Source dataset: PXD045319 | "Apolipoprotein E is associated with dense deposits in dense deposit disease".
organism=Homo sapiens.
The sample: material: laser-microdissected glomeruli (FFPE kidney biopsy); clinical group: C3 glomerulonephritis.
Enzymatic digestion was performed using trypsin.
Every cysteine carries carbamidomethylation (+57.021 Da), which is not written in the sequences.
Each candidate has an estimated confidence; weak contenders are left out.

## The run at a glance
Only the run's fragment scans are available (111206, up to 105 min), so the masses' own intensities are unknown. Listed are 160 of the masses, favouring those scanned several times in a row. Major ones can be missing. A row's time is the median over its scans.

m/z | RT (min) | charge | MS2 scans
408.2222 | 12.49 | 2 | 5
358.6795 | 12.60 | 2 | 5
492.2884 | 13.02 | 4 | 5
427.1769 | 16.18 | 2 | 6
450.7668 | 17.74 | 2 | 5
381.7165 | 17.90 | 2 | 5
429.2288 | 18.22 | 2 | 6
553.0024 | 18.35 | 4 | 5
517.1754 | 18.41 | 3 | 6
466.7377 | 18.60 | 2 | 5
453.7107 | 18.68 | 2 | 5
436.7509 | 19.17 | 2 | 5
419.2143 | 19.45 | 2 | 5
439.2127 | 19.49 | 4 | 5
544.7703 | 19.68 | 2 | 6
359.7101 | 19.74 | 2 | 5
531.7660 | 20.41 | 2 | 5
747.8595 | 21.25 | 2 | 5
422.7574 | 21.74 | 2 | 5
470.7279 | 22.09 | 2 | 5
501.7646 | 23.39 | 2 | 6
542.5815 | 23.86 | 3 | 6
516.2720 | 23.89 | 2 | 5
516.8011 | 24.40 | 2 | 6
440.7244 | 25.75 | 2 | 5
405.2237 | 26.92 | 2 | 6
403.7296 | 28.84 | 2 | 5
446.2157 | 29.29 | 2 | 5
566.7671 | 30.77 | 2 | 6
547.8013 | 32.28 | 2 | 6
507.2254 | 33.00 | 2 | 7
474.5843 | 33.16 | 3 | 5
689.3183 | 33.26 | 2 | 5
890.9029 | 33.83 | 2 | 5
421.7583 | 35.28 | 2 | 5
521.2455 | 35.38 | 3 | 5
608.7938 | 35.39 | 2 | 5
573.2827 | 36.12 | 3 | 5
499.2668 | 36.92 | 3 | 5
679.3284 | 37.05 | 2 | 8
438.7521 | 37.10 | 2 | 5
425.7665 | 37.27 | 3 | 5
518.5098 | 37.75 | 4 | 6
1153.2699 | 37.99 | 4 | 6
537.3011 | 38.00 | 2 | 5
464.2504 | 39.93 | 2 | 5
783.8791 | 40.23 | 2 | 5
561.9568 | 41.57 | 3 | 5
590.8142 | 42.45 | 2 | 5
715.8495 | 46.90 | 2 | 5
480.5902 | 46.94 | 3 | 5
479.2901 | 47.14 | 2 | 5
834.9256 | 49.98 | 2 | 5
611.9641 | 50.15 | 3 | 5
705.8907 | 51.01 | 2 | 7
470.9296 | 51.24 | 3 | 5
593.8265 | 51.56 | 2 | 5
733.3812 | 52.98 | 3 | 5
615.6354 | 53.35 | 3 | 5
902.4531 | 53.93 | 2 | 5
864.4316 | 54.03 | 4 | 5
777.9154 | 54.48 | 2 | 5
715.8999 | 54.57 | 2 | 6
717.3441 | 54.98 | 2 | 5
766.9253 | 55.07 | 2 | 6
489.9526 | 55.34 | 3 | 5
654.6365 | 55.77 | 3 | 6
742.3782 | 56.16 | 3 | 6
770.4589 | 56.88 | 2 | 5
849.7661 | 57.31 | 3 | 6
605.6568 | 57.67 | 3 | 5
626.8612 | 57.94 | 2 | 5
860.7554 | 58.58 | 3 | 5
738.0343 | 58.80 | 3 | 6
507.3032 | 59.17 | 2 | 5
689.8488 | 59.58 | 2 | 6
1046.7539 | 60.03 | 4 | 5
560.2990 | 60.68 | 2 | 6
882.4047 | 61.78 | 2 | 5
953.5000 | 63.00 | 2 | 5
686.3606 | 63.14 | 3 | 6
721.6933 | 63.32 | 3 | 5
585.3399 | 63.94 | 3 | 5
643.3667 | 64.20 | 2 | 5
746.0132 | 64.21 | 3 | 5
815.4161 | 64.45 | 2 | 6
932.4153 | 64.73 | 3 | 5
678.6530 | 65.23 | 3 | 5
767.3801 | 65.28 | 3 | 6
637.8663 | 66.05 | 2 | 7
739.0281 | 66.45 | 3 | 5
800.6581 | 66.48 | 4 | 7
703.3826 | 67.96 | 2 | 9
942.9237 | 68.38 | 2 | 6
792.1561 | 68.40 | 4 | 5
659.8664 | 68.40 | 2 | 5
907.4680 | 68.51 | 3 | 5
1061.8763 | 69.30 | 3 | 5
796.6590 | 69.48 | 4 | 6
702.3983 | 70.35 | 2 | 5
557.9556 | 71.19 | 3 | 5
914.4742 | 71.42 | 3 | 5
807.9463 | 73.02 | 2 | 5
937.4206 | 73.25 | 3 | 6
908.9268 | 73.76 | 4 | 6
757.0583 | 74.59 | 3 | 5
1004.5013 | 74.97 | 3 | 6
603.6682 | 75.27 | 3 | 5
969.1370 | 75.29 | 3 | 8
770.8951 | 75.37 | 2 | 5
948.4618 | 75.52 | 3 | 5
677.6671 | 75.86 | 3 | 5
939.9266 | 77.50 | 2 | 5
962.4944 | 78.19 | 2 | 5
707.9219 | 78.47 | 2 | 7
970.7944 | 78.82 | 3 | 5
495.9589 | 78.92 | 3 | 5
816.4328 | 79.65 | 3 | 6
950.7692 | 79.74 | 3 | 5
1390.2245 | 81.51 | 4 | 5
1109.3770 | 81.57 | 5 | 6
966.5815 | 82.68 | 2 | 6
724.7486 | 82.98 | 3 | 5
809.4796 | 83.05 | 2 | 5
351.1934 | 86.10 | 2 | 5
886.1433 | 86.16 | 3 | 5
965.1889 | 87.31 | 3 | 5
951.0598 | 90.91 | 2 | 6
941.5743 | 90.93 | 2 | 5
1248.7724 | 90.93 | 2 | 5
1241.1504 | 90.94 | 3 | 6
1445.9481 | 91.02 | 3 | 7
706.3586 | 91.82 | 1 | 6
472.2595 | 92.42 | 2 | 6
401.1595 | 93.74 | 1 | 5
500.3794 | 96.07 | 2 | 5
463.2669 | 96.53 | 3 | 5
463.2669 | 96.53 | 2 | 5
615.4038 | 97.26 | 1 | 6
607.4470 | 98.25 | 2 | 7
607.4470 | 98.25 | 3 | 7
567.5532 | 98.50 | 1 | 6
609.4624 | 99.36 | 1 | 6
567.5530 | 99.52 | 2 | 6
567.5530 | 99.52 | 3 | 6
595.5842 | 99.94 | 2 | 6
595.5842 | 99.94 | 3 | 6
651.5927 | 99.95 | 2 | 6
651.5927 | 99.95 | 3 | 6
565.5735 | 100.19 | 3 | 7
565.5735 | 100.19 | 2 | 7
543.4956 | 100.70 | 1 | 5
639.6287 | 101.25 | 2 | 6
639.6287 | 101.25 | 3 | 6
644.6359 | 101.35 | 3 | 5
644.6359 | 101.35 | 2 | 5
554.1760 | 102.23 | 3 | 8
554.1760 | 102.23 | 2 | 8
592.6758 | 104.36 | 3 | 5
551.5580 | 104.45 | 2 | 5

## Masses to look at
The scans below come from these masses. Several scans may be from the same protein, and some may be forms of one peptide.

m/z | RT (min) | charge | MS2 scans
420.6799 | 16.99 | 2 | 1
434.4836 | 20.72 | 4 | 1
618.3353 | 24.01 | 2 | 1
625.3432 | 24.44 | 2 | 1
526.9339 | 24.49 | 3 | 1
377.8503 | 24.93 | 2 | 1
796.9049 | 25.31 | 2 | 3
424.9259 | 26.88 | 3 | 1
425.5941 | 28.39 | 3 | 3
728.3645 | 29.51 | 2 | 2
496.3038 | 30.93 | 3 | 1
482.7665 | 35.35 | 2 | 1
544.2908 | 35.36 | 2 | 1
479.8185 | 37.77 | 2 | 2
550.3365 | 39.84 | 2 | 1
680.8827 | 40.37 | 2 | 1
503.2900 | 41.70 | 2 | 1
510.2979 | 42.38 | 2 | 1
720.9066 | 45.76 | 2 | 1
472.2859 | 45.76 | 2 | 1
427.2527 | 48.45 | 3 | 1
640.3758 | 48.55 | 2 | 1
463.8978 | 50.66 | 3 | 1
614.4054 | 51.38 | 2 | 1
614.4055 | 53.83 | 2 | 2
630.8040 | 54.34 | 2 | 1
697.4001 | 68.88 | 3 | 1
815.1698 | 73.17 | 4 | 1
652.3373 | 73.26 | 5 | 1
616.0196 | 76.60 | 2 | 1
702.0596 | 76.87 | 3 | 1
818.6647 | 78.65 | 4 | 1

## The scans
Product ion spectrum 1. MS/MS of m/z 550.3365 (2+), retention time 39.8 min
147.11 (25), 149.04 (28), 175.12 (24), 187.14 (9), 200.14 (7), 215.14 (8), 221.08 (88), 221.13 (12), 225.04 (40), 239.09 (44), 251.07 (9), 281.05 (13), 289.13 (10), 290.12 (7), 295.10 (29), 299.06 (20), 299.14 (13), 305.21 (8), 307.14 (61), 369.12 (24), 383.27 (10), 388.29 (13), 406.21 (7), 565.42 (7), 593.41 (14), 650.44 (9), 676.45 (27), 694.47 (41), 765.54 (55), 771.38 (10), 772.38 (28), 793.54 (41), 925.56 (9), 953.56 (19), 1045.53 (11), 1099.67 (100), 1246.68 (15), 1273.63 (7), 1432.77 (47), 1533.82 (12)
Leading candidate: RILPLTVCK (99%)
Peak annotations: y2 at 307.14, a7 at 765.54, b6 at 694.47, b7 at 793.54, b6-H2O at 676.45, y1 at 147.11, b8 at 953.56, b5 at 593.41, b3 at 383.27, y2-H2O at 289.13, y8-H2O at 925.56, y3 at 406.21, y2-NH3 at 290.12, a5 at 565.42

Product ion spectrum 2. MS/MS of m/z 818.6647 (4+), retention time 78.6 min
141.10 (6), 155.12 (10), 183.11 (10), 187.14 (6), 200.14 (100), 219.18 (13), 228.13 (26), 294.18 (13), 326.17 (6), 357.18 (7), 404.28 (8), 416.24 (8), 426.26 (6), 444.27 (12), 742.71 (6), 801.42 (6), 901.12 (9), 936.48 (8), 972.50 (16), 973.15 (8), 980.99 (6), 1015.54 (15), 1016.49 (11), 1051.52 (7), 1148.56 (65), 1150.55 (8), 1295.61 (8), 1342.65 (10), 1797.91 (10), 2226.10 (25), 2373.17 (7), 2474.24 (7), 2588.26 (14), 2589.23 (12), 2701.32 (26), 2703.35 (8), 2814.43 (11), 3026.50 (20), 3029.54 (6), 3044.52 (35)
Leading candidate: NIETIINTFHQYSVK(+27.99)LGHPDTLNQGEFK (85%); or NIETIINTFHQYS(+27.99)VKLGHPDTLNQGEFK (5%)
The doubt is over which residue is modified.
Peak annotations for the leading candidate: a2 at 200.14, y10 at 1148.56, y26 at 3044.52, y23 at 2701.32, b2 at 228.13, y19 at 2226.10, y26-H2O at 3026.50, y25^3+ at 972.50, y22 at 2588.26, y2 at 294.18, y24 at 2814.43, y12 at 1342.65, y16 at 1797.91, y23^3+ at 901.12, y8 at 936.48, y20 at 2373.17, b3 at 357.18, y9 at 1051.52, y21 at 2474.24, y17^2+ at 980.99, y19^3+ at 742.71

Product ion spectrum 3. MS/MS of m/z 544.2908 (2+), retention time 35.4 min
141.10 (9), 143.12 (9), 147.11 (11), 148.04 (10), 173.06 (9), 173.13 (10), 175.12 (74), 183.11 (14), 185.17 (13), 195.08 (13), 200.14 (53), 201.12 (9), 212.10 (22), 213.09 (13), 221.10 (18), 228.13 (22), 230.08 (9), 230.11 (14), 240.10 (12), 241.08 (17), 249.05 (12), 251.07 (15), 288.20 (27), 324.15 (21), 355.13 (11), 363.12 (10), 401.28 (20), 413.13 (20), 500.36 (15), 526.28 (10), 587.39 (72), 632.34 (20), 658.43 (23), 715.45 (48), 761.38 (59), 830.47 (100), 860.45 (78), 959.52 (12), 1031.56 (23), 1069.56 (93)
Leading candidate: NLVESELQR (99%)
Peak annotations: y7 at 860.45, y1 at 175.12, y6 at 761.38, a2 at 200.14, b2 at 228.13, y5 at 632.34

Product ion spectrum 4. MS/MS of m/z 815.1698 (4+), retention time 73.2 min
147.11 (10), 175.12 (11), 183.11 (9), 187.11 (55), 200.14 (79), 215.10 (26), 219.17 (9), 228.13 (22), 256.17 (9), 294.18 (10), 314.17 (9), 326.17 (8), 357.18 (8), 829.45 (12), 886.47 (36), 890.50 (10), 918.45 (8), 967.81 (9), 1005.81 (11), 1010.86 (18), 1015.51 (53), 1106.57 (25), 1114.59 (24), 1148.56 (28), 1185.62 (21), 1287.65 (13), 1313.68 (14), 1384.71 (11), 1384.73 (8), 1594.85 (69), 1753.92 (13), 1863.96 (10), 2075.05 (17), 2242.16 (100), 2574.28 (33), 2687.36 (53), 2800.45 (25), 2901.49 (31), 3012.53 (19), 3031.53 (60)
Leading candidate: NIETIINTFHQYSVK(+14.02)LGHPDTLNQGEFK (35%)
Peak annotations: a2 at 200.14, internal-SV at 187.11, y23 at 2687.36, y22 at 2574.28, y25 at 2901.49, y10 at 1148.56, y19^2+ at 1106.57, y24 at 2800.45, b2 at 228.13, y26-H2O at 3012.53, y26^3+ at 1010.86, y18 at 2075.05, y22^2+ at 1287.65, y2 at 294.18, y1 at 147.11, b3 at 357.18

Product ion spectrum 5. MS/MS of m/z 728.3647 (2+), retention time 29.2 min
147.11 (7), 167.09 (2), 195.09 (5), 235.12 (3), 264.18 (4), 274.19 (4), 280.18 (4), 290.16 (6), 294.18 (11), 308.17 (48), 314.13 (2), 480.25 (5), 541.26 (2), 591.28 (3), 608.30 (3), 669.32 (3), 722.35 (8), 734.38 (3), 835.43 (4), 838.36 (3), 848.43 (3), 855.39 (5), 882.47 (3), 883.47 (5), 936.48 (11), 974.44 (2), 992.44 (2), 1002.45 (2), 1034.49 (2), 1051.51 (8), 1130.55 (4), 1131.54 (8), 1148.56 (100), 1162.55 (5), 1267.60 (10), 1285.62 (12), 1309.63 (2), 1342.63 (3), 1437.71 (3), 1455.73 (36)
Against scan 2, the neutral mass is about 1815.91 Da lighter. The peaks in common include that scan's y2, y8, y9, y10 and y12.
Leading candidate: LGHPDTLNQGEFK (99%)
Peak annotations: y10 at 1148.56, b3 at 308.17, precursor at 1455.73, y11 at 1285.62, y2 at 294.18, y8 at 936.48, y11-H2O at 1267.60, y6 at 722.35, y9 at 1051.51, y10-NH3 at 1131.54, y1 at 147.11, b3-H2O at 290.16, b11 at 1162.55, internal-GH at 195.09, y4 at 480.25, a3 at 280.18, y10-H2O at 1130.55, y7 at 835.43, internal-PDTLNQ at 669.32, y12 at 1342.63, y5 at 608.30, internal-HP at 235.12, y5-NH3 at 591.28, b8 at 848.43, b7 at 734.38, internal-GH-CO at 167.09, y9-NH3 at 1034.49, internal-PDT at 314.13, internal-PDTLN at 541.26

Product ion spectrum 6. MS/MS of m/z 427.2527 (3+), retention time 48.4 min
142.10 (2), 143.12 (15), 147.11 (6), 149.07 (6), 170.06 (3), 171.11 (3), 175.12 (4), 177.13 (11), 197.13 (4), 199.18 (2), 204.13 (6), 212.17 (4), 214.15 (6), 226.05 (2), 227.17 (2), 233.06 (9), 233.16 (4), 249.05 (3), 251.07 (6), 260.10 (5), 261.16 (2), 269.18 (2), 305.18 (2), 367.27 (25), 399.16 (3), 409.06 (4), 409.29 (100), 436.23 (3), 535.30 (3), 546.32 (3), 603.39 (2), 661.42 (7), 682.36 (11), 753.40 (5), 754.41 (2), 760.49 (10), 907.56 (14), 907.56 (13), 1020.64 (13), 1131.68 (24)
Leading candidate: MQIFVK(+14.02)TLTGK (85%)
Peak annotations: y10-NH3 at 1131.68, y8 at 907.56, y9 at 1020.64, y7 at 760.49, y6 at 661.42, y2 at 204.13, y1 at 147.11, b2 at 260.10, y3 at 305.18

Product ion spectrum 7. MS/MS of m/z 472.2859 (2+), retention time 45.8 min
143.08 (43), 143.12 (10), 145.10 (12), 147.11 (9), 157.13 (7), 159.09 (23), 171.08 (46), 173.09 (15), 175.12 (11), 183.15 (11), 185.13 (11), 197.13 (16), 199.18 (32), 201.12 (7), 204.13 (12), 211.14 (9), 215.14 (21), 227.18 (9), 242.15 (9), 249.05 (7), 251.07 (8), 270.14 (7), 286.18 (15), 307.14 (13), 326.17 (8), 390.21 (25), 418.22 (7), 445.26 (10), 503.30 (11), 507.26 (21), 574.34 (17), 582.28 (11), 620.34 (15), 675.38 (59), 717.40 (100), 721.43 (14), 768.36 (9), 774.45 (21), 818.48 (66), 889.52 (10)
Relative to scan 1, the neutral mass is about 156.10 Da lighter. Recurring here: scan 1's y1 and y2. Shifted by that mass: that scan's b3 to 227.18 (b2 here).
Leading candidate: ILPLTVCK (99%)
Peak annotations: y6 at 717.40, a2 at 199.18, y4 at 507.26, y5 at 620.34, y2 at 307.14, y1 at 147.11, b2 at 227.18

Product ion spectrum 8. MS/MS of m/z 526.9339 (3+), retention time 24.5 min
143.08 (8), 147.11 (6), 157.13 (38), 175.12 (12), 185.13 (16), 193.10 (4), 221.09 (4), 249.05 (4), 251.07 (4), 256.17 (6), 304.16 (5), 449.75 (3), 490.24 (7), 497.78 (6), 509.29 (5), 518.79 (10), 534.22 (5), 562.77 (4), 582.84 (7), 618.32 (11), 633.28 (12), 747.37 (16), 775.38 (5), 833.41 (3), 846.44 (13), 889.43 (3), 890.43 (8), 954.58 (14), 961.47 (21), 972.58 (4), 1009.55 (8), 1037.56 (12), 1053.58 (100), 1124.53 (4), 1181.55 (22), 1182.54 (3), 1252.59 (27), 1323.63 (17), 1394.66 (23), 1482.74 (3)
Leading candidate: ALAAAGYDVEKNNSR (99%)
Peak annotations: a2 at 157.13, y11 at 1252.59, y13 at 1394.66, y10 at 1181.55, b10 at 961.47, y12 at 1323.63, y6 at 747.37, b2 at 185.13, y7 at 846.44, y1 at 175.12, b7 at 618.32, internal-AA at 143.08, y4 at 490.24, b3 at 256.17, internal-GY-CO at 193.10, internal-GY at 221.09, y9^2+ at 562.77, y9 at 1124.53

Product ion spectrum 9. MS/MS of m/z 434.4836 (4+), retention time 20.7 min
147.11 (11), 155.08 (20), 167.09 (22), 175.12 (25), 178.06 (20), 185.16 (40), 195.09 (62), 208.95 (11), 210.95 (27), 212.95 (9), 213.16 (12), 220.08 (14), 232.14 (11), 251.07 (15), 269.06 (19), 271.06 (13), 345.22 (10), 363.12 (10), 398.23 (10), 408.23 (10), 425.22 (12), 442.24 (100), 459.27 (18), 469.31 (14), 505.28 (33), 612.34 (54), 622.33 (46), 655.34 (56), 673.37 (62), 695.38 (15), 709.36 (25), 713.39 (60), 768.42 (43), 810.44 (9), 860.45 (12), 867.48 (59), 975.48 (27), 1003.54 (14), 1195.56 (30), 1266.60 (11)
Leading candidate: unassigned

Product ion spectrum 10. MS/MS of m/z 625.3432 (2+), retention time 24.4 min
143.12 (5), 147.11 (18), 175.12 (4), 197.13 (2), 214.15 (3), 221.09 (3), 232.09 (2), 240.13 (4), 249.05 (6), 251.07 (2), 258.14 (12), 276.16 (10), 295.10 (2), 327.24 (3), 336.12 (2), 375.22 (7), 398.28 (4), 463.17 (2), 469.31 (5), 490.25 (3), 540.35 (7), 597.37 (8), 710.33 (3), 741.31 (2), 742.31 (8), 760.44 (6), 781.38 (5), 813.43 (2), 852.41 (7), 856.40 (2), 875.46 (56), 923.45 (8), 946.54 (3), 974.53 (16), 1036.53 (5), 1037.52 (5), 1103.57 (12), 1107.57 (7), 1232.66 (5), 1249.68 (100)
Leading candidate: K(+14.02)ALAAAGYDVEK (90%)
Peak annotations: precursor at 1249.68, b9 at 875.46, y1 at 147.11, b10 at 974.53, y2-H2O at 258.14, b11 at 1103.57, y2 at 276.16, b7 at 597.37, y9 at 923.45, y8 at 852.41, b6 at 540.35, y11 at 1107.57, y3 at 375.22, b8 at 760.44, b5 at 469.31, y7 at 781.38, y10 at 1036.53, b4 at 398.28, b3 at 327.24, y6 at 710.33, a10 at 946.54, b2 at 214.15, y4 at 490.25, b2-NH3 at 197.13, internal-GYD at 336.12

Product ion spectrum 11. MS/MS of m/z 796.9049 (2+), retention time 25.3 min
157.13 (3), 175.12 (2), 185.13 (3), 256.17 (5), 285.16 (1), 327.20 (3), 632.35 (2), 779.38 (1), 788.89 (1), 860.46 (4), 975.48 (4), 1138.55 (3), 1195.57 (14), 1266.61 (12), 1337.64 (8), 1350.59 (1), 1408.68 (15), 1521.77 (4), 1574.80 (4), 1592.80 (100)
Relative to scan 8, this peptide measures about 14.02 Da heavier. The peaks in common include scan 8's b2, b3 and y1. Moved by the same mass: scan 8's y7 to 860.46, y9 to 1138.55, y10 to 1195.57, y11 to 1266.61, y12 to 1337.64.
Leading candidate: ALAAAGYDVEK(+14.02)NNSR (85%)
Peak annotations: precursor at 1592.80, y13 at 1408.68, y10 at 1195.57, y11 at 1266.61, y12 at 1337.64, b3 at 256.17, y8 at 975.48, y14 at 1521.77, y7 at 860.46, b2 at 185.13, b4 at 327.20, y9 at 1138.55, a2 at 157.13, y5 at 632.35, y1 at 175.12

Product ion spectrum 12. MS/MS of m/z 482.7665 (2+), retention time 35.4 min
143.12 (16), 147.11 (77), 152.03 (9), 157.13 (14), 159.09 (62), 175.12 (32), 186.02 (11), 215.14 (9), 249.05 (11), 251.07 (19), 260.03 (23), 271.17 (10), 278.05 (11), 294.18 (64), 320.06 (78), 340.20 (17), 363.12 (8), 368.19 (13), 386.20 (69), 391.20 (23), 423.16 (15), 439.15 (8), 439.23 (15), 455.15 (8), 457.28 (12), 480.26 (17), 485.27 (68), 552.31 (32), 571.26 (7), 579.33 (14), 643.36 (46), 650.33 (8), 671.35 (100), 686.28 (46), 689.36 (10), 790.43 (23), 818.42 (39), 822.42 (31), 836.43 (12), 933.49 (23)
Leading candidate: K(+14.02)GADVWFK (90%)
Peak annotations: b6 at 671.35, y1 at 147.11, b4 at 386.20, b5 at 485.27, y2 at 294.18, imm W at 159.09, a6 at 643.36, b7 at 818.42, y7 at 822.42, a7 at 790.43, y3 at 480.26, y4 at 579.33, b4-H2O at 368.19, a5 at 457.28, b3 at 271.17

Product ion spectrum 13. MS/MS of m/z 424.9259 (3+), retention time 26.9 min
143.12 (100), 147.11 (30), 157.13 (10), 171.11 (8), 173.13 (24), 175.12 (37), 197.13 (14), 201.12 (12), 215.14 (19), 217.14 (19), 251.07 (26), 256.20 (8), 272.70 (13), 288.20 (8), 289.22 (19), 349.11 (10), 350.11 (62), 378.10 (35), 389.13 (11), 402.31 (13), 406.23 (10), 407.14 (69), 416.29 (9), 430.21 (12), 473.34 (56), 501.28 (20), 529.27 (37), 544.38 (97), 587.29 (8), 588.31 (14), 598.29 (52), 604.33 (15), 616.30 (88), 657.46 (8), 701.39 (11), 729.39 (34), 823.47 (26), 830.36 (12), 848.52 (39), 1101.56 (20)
Leading candidate: ERSGVSLAALK(+14.02)K (75%); or ERSGVSLAALKK(+14.02) (15%)
The doubt is over which residue is modified.
Peak annotations for the leading candidate: y5 at 544.38, b6 at 616.30, y4 at 473.34, b6-H2O at 598.29, b5 at 529.27, b7 at 729.39, y1 at 147.11, internal-SL-CO at 173.13, a5 at 501.28, y2 at 289.22, a6 at 588.31, y3 at 402.31, y5^2+ at 272.70, b4 at 430.21, internal-SL at 201.12, a7 at 701.39, internal-LK(+14.02) at 256.20, y6 at 657.46

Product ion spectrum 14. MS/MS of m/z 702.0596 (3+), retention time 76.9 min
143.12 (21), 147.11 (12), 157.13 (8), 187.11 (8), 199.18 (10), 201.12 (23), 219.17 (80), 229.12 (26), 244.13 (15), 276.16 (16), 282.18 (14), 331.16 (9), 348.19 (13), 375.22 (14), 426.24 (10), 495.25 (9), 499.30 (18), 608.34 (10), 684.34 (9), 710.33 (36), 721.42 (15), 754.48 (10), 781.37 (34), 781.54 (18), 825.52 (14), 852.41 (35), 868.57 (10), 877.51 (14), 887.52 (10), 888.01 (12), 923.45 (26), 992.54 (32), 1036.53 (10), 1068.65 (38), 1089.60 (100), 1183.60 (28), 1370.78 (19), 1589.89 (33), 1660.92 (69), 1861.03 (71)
Compared with scan 10, the neutral mass is about 854.49 Da heavier. Shared peaks include that scan's y1, y3, y6, y7, y8, y9 and y10. Moved by the same mass: scan 10's b2 to 1068.65 (b11 here).
Leading candidate: SGVSLAALKK(+42.01)ALAAAGYDVEK (75%); or SGVSLAALK(+42.01)KALAAAGYDVEK (10%)
The doubt is over which residue is modified.
Peak annotations for the leading candidate: y18 at 1861.03, y16 at 1660.92, b11 at 1068.65, y6 at 710.33, y8 at 852.41, y7 at 781.37, y15 at 1589.89, internal-VE at 229.12, y9 at 923.45, internal-SL at 201.12, imm K(ac) at 143.12, b10^2+ at 499.30, b3 at 244.13, y3 at 375.22, y1 at 147.11, b5-H2O at 426.24, y10 at 1036.53, y17^2+ at 887.52, b4 at 331.16, internal-VS at 187.11

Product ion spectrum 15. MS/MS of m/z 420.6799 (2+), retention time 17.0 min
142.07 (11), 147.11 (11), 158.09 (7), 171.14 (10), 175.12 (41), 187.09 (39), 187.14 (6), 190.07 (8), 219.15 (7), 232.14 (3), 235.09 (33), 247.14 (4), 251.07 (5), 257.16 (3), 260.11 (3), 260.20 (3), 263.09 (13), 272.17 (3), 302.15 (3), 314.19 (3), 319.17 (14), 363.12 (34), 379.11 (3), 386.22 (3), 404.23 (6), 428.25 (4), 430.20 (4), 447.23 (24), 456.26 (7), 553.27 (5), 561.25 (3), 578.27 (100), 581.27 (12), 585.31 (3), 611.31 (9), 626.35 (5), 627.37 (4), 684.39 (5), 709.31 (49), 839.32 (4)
Leading candidate: MMMQSGR (99%)
Peak annotations: y5 at 578.27, y6 at 709.31, y1 at 175.12, a2 at 235.09, y4 at 447.23, y3 at 319.17, b2 at 263.09, y1-NH3 at 158.09, y4-NH3 at 430.20, internal-MQ at 260.11, y5-NH3 at 561.25, y3-NH3 at 302.15, y2 at 232.14

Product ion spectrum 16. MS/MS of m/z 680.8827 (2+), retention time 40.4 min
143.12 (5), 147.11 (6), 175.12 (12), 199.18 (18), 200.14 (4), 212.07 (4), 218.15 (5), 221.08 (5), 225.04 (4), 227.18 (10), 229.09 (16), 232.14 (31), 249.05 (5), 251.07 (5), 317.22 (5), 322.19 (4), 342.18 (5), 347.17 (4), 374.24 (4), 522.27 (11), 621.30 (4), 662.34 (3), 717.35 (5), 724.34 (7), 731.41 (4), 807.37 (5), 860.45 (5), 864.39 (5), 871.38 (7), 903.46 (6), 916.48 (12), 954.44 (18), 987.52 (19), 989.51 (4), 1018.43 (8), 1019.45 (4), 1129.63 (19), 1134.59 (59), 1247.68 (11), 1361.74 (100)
Leading candidate: LIFAGK(+14.02)QLEDGR (85%)
Peak annotations: y10 at 1134.59, y2 at 232.14, y9 at 987.52, b10 at 1129.63, a2 at 199.18, y8 at 916.48, y1 at 175.12, y11 at 1247.68, b2 at 227.18, y6 at 717.35, internal-GK(+14.02) at 200.14, b3 at 374.24, y3 at 347.17

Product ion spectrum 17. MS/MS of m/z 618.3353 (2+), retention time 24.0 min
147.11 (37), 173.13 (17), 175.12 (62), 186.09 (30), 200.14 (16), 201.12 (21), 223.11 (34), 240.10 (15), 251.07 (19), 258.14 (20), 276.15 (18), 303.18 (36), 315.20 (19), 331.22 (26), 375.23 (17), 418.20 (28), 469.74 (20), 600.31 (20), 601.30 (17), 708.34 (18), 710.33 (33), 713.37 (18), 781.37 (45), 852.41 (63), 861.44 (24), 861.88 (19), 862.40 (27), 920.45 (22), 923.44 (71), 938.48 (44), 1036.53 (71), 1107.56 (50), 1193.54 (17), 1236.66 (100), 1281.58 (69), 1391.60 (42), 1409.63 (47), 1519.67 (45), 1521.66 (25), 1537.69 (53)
Against scan 10, the neutral mass is about 14.02 Da lighter. Shared peaks include that scan's y2, y3, y6, y7, y8, y9, y10 and y11. Moved by the same mass: scan 10's b2 to 200.14, b9 to 861.44.
Leading candidate: KALAAAGYDVEK (99%)
Peak annotations: y9 at 923.44, y10 at 1036.53, y8 at 852.41, y11 at 1107.56, y7 at 781.37, y1 at 147.11, y6 at 710.33, b9 at 861.44, y2-H2O at 258.14, y2 at 276.15, y3 at 375.23, b2 at 200.14

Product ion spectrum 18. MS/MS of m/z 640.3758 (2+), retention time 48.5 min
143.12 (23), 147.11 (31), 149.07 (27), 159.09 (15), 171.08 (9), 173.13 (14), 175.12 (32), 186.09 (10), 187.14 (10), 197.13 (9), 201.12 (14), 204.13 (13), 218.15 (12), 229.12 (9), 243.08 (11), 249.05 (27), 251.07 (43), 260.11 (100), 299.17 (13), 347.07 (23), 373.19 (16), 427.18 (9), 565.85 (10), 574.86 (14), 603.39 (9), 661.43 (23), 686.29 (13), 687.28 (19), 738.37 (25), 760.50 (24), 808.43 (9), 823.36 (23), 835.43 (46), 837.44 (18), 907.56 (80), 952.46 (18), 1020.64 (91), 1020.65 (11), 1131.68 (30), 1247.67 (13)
Same neutral mass as scan 6, in a different charge state and at about the same time. Shared peaks include that scan's b2, y1, y2, y6, y7, y8 and y9.
Leading candidate: MQIFVK(+14.02)TLTGK (70%); or MQIFVKTLTGK(+14.02) (10%)
The doubt is over which residue is modified.
Peak annotations for the leading candidate: b2 at 260.11, y9 at 1020.64, y8 at 907.56, y1 at 147.11, y10-NH3 at 1131.68, y7 at 760.50, y6 at 661.43, b3 at 373.19, y10^2+ at 574.86, y2 at 204.13, b2-NH3 at 243.08, y10-H2O^2+ at 565.85

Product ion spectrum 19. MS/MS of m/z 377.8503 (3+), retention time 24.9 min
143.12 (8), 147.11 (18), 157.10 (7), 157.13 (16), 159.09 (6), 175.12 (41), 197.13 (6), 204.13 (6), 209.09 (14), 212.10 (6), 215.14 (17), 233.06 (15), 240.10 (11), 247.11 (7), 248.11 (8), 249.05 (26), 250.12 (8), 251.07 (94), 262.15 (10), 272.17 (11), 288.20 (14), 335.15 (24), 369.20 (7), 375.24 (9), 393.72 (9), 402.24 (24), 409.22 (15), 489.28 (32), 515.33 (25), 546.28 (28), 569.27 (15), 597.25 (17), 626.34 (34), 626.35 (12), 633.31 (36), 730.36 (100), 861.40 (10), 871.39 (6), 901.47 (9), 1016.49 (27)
Leading candidate: NGVMPSHFSR (99%)
Peak annotations: y6 at 730.36, y1 at 175.12, y5 at 633.31, y4 at 546.28, y3 at 409.22, y7 at 861.40, y2 at 262.15

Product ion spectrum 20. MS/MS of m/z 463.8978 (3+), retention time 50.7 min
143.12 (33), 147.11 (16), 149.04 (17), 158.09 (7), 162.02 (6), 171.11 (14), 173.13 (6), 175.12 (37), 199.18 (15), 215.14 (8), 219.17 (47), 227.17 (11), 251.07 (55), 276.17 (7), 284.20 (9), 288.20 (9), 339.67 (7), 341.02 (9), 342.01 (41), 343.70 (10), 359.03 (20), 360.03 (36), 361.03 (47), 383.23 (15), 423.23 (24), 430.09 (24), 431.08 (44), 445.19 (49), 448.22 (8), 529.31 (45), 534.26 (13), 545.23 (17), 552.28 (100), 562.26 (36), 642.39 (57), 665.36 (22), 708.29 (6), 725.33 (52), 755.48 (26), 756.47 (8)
Leading candidate: KGN(+0.98)FNYIEFTR (85%); or KGNFN(+0.98)YIEFTR (10%)
The doubt is over which residue is modified.
Peak annotations for the leading candidate: y4 at 552.28, b6 at 725.33, y1 at 175.12, b5 at 562.26, y3 at 423.23, y5 at 665.36, b5-NH3 at 545.23, y4-H2O at 534.26, b4 at 448.22, y1-NH3 at 158.09, y2 at 276.17

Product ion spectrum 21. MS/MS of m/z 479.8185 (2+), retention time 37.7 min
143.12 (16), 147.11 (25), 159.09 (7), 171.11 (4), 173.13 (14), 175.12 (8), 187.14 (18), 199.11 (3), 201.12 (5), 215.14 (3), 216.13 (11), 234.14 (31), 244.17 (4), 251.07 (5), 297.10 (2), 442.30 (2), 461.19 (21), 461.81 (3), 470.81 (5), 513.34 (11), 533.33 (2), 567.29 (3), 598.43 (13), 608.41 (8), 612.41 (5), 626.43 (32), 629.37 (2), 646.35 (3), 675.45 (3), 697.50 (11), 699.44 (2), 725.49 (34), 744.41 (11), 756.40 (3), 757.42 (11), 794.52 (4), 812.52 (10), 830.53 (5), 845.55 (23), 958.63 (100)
Leading candidate: LGLK(+14.02)SLVSK (45%); or LGIK(+14.02)SLVSK (45%)
I/L variants: identical fragment masses.
Peak annotations for the leading candidate: precursor at 958.63, b7 at 725.49, b6 at 626.43, y2 at 234.14, y1 at 147.11, y8 at 845.55, a2 at 143.12, internal-SL-CO at 173.13, a6 at 598.43, a7 at 697.50, y2-H2O at 216.13, b5 at 513.34, b8 at 812.52, b6-H2O at 608.41, precursor-H2O^2+ at 470.81, internal-SL at 201.12, b2 at 171.11, b8-H2O at 794.52, y4-NH3^2+ at 215.14, internal-K(+14.02)SLV at 442.30, y5 at 533.33

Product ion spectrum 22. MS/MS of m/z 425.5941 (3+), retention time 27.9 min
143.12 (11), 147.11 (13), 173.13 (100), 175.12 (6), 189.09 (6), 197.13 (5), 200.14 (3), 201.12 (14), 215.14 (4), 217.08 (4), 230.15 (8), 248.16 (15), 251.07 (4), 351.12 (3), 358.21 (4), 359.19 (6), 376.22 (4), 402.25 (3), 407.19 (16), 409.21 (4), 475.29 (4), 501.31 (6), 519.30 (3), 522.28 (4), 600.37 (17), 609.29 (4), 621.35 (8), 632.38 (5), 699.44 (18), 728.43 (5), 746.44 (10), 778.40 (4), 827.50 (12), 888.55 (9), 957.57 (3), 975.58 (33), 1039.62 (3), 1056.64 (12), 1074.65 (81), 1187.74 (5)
Leading candidate: SLVSK(+14.02)GTLVQTK (90%)
Peak annotations: a2 at 173.13, y10 at 1074.65, y9 at 975.58, y2 at 248.16, b2 at 201.12, y1 at 147.11, y10-H2O at 1056.64, y7 at 746.44, y8 at 888.55, y2-H2O at 230.15, y3-NH3 at 359.19, y7-H2O at 728.43, internal-TL-H2O at 197.13, y11 at 1187.74, y3-H2O at 358.21, y3 at 376.22, y4 at 475.29, internal-TL at 215.14, y9-H2O at 957.57, internal-K(+14.02)G at 200.14

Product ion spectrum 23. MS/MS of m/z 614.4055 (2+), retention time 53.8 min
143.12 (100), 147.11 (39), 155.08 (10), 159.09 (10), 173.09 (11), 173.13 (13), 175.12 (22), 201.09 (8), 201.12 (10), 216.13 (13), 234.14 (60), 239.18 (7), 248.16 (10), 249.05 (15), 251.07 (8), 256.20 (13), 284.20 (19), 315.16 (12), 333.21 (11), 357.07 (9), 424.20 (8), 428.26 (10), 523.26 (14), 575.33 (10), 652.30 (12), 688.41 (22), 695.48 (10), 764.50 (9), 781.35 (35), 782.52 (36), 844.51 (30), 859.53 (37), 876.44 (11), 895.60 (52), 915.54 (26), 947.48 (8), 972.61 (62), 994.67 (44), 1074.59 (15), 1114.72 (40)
Leading candidate: IK(+42.01)LGLKSLVSK (25%); or IK(+42.01)LGIKSLVSK (25%); or (+42.01)-IKLGLKSLVSK (15%); or IKLGLK(+42.01)SLVSK (15%)
Peak annotations for the leading candidate: imm K(ac) at 143.12, y2 at 234.14, b8 at 895.60, b9 at 994.67, y10 at 1114.72, y1 at 147.11, b7 at 782.52, b2 at 284.20, y2-H2O at 216.13, a2 at 256.20, y3 at 333.21, b6 at 695.48, b7-H2O at 764.50

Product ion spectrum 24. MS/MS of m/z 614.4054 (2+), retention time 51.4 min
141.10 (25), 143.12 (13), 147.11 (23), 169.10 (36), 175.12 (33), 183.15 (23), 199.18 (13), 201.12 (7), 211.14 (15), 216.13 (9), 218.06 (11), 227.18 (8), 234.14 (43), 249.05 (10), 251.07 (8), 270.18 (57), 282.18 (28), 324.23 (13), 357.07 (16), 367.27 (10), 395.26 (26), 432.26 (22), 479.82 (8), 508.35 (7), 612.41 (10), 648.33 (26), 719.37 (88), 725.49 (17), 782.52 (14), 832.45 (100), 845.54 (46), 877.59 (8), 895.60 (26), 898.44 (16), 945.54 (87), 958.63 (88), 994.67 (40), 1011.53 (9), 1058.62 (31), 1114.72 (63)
Leading candidate: IKLGLK(+42.01)SLVSK (45%); or IKLGIK(+42.01)SLVSK (45%)
I/L variants: identical fragment masses.
Peak annotations for the leading candidate: y10 at 1114.72, y2 at 234.14, b9 at 994.67, b4-NH3 at 395.26, b8 at 895.60, y1 at 147.11, b7 at 782.52, imm K(ac) at 143.12, y2-H2O at 216.13, b8-H2O at 877.59, b5-NH3 at 508.35

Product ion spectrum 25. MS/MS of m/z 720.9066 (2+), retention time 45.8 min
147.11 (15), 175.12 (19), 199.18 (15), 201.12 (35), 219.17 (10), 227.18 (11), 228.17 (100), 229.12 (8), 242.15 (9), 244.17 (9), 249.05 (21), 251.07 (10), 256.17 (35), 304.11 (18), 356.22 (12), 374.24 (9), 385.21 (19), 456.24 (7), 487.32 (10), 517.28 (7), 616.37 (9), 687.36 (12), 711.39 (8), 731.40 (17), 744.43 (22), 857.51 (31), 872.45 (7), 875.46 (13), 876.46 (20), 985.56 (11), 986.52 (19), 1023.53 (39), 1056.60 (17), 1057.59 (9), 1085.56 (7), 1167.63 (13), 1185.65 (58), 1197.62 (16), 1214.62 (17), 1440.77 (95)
Leading candidate: unknown

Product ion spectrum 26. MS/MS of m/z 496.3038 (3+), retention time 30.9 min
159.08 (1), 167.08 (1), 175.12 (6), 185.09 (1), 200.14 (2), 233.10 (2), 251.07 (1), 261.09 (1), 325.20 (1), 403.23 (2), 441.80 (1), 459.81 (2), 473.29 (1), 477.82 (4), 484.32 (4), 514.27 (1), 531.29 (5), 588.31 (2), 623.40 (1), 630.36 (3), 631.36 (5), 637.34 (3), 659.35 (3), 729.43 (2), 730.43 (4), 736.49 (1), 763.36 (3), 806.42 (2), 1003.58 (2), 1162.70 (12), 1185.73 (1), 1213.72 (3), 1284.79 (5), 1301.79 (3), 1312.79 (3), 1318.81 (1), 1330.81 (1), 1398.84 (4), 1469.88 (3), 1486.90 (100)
Leading candidate: APRPASGPIRPIVR (90%)
Peak annotations: precursor at 1486.90, y11 at 1162.70, y1 at 175.12, a13 at 1284.79, y13-NH3 at 1398.84, y4 at 484.32, b7 at 637.34, b13 at 1312.79, b12 at 1213.72, y12-NH3 at 1301.79, b10 at 1003.58, y5-NH3 at 623.40, b3 at 325.20, y6-NH3 at 736.49, y12 at 1318.81

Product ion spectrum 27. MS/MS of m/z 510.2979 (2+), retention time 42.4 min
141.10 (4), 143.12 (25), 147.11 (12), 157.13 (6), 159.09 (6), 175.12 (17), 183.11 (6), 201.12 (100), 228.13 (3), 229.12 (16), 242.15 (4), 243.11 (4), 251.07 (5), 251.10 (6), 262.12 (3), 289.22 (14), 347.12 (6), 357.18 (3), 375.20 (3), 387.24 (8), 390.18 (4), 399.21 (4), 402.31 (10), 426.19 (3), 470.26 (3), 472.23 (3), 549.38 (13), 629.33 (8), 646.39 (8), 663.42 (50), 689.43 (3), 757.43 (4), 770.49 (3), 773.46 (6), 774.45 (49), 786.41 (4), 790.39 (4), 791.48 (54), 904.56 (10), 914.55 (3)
Leading candidate: DLQNFLK(+14.02)K (85%)
Peak annotations: a2 at 201.12, y6 at 791.48, y5 at 663.42, y6-NH3 at 774.45, b2 at 229.12, y2 at 289.22, y4 at 549.38, y1 at 147.11, y3 at 402.31, y7 at 904.56, y5-NH3 at 646.39, internal-QN at 243.11, internal-LQ at 242.15, internal-QNF at 390.18, b3 at 357.18, internal-NF at 262.12, internal-NFL at 375.20

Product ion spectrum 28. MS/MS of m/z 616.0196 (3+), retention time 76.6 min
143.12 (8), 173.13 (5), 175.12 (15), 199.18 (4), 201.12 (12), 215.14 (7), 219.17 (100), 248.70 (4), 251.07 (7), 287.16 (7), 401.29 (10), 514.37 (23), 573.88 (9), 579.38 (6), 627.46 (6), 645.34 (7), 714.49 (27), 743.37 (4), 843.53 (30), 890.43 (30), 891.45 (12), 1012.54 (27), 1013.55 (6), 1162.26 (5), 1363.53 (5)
Leading candidate: LRYPDSTGLESLLLLR (99%)
Peak annotations: b8 at 890.43, y7 at 843.53, y6 at 714.49, y4 at 514.37, y1 at 175.12, y3 at 401.29, b5 at 645.34, y5 at 627.46

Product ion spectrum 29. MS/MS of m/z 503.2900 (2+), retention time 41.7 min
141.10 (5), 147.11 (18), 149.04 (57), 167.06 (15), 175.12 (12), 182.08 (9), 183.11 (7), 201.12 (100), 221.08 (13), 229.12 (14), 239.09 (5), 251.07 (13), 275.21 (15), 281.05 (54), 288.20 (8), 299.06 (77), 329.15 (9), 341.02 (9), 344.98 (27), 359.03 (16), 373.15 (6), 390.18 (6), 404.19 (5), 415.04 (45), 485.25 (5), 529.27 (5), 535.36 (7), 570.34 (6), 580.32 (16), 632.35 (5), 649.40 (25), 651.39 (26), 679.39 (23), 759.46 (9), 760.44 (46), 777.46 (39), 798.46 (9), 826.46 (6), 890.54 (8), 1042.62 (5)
Against scan 27, the neutral mass is about 14.02 Da lighter. The peaks in common include that scan's b2 and y1. Moved by the same mass: scan 27's y2 to 275.21, y4 to 535.36, y5 to 649.40, y6 to 777.46, y7 to 890.54.
Leading candidate: DLQNFLKK (99%)
Peak annotations: a2 at 201.12, y6-NH3 at 760.44, y6 at 777.46, y5 at 649.40, y1 at 147.11, y2 at 275.21, b2 at 229.12, y7 at 890.54, y4 at 535.36, internal-QNF at 390.18

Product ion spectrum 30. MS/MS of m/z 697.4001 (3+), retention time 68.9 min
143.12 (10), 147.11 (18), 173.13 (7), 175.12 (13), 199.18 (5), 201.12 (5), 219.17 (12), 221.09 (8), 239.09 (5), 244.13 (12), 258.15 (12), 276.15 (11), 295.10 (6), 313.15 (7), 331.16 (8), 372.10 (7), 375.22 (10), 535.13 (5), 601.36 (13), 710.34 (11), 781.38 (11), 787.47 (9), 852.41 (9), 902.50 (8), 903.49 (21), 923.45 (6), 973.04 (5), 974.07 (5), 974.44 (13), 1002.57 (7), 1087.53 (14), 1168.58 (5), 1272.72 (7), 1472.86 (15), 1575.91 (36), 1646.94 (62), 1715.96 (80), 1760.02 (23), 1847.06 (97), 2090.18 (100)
Compared with scan 10, this peptide measures about 840.51 Da heavier. Shared peaks include scan 10's y1, y2, y3, y6, y7, y8 and y9. Shifted by that mass: that scan's b9 to 1715.96 (b18 here).
Leading candidate: SGVSLAALK(+14.02)K(+14.02)ALAAAGYDVEK (65%)
Peak annotations: precursor at 2090.18, y18 at 1847.06, b18 at 1715.96, y16 at 1646.94, y15 at 1575.91, y17 at 1760.02, y1 at 147.11, b3 at 244.13, y2-H2O at 258.15, y2 at 276.15, y6 at 710.34, y7 at 781.38, y3 at 375.22, y8 at 852.41, b4 at 331.16, b4-H2O at 313.15, internal-SL-CO at 173.13, y9 at 923.45, internal-SL at 201.12

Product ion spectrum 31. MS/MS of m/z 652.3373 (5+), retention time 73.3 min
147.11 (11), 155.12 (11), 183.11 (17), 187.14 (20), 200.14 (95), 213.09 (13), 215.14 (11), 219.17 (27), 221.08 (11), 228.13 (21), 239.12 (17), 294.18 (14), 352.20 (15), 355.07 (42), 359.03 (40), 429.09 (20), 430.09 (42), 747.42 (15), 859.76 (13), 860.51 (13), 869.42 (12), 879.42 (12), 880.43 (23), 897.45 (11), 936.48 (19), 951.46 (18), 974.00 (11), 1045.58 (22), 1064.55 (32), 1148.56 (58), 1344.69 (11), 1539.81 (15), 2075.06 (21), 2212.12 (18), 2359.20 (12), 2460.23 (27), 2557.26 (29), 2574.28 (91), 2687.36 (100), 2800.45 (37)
Leading candidate: NIETIINTFHQYSVK(+14.02)LGHPDTLNQGEFK (35%)
Peak annotations: y23 at 2687.36, a2 at 200.14, y22 at 2574.28, y10 at 1148.56, y24 at 2800.45, y22-NH3 at 2557.26, y21 at 2460.23, b2 at 228.13, y18 at 2075.06, internal-TI-CO at 187.14, y8 at 936.48, y19 at 2212.12, y2 at 294.18, internal-PD at 213.09, y20 at 2359.20, y1 at 147.11, internal-TI at 215.14, y17^2+ at 974.00

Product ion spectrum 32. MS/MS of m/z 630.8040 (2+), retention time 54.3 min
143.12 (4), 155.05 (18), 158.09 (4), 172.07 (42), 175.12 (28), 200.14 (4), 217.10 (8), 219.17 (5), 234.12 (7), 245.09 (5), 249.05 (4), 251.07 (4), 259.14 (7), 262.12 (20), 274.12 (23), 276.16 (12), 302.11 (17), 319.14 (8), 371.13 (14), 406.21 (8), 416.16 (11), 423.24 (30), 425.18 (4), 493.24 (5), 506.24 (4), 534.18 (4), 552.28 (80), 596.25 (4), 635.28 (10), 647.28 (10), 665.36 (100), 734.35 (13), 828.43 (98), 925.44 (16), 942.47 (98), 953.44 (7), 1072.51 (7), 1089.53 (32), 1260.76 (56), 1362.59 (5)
Against scan 20, the neutral mass is about 129.08 Da lighter. The peaks in common include that scan's y1, y2, y3, y4 and y5. Moved by the same mass: scan 20's b4 to 319.14 (b3 here), b6 to 596.25 (b5 here).
Leading candidate: GNFNYIEFTR (99%)
Peak annotations: y5 at 665.36, y7 at 942.47, y6 at 828.43, y4 at 552.28, b2 at 172.07, y8 at 1089.53, y3 at 423.24, y1 at 175.12, internal-NF at 262.12, b2-NH3 at 155.05, b3-NH3 at 302.11, y7-NH3 at 925.44, y2 at 276.16, b4-NH3 at 416.16, y3-NH3 at 406.21, b3 at 319.14, y2-NH3 at 259.14, internal-NF-CO at 234.12, y8-NH3 at 1072.51, y1-NH3 at 158.09, b5 at 596.25, internal-FNY at 425.18

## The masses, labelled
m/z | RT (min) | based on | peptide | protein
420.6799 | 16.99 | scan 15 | MMMQSGR | SLC25A6 (or a close relative)
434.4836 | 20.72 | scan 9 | unassigned | -
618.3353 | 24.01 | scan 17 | KALAAAGYDVEK | H1-4 (or a close relative)
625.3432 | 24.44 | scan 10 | K(+14.02)ALAAAGYDVEK | H1-4 (or a close relative)
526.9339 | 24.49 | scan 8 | ALAAAGYDVEKNNSR | H1-4 (or a close relative)
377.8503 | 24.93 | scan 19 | NGVMPSHFSR | RPS19
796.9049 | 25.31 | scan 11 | ALAAAGYDVEK(+14.02)NNSR | H1-4 (or a close relative)
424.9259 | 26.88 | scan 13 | ERSGVSLAALK(+14.02)K (site uncertain) | H1-4 (or a close relative)
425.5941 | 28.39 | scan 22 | SLVSK(+14.02)GTLVQTK | H1-4 (or a close relative)
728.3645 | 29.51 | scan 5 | LGHPDTLNQGEFK | S100A9
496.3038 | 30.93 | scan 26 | APRPASGPIRPIVR | RPL13
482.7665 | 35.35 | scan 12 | K(+14.02)GADVWFK | S100A8
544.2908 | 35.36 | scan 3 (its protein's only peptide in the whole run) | NLVESELQR | CC2D1A (rests on one peptide)
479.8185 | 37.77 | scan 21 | LGLK(+14.02)SLVSK (I or L uncertain) | H1-4 (or a close relative)
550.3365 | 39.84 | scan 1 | RILPLTVCK | C7
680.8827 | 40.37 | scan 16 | LIFAGK(+14.02)QLEDGR | UBA52 (or a close relative)
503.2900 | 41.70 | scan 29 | DLQNFLKK | S100A9
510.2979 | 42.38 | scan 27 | DLQNFLK(+14.02)K | S100A9
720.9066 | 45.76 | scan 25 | unassigned | -
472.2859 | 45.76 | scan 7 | ILPLTVCK | C7
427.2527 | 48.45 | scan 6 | MQIFVK(+14.02)TLTGK | UBA52 (or a close relative)
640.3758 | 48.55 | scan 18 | MQIFVK(+14.02)TLTGK (uncertain) | UBA52 (or a close relative), if the peptide is right
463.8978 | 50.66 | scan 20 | KGN(+0.98)FNYIEFTR (site uncertain) | MYL12A (or a close relative)
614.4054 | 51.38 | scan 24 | IKLGLK(+42.01)SLVSK (I or L uncertain) | H1-4 (or a close relative)
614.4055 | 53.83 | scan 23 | IK(+42.01)LGLKSLVSK (site uncertain) | H1-4 (or a close relative)
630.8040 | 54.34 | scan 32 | GNFNYIEFTR | MYL12A (or a close relative)
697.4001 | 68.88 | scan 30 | SGVSLAALK(+14.02)K(+14.02)ALAAAGYDVEK (uncertain) | H1-4 (or a close relative), if the peptide is right
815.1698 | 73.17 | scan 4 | NIETIINTFHQYSVK(+14.02)LGHPDTLNQGEFK (only a guess) | S100A9, if the peptide is right
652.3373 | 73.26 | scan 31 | NIETIINTFHQYSVK(+14.02)LGHPDTLNQGEFK (only a guess) | S100A9, if the peptide is right
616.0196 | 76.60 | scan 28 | LRYPDSTGLESLLLLR | ALS2CL
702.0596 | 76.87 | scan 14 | SGVSLAALKK(+42.01)ALAAAGYDVEK (site uncertain) | H1-4 (or a close relative)
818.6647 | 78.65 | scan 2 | NIETIINTFHQYSVK(+27.99)LGHPDTLNQGEFK (site uncertain) | S100A9

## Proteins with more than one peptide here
- Scans 1 and 7: 2 peptides of Complement component C7 (C7, P10643). These scans cover residues 736-744 of its 843 residues.
- Scans 2, 5, 27 and 29: 3 peptides of Protein S100-A9 (S100A9, P06702). These scans cover residues 11-38 and 44-51 of its 114 residues. Scans 4 and 31 may belong here too.
- Scans 6 and 16: 2 peptides of Ubiquitin-ribosomal protein eL40 fusion protein (UBA52, P62987). These scans cover residues 1-11 and 43-54 of its 128 residues. Each could also come from a close relative. Scan 18 may belong here too.
- Scans 8, 10, 11, 13, 14, 17, 21, 22, 23 and 24: 7 peptides of Histone H1.4 (H1-4, P10412). These scans cover residues 53-97 of its 219 residues. Each could also come from a close relative. Scan 30 may belong here too.
- Scans 20 and 32: 2 peptides of Myosin regulatory light chain 12A (MYL12A, P19105). These scans cover residues 150-160 of its 171 residues. Each could also come from a close relative.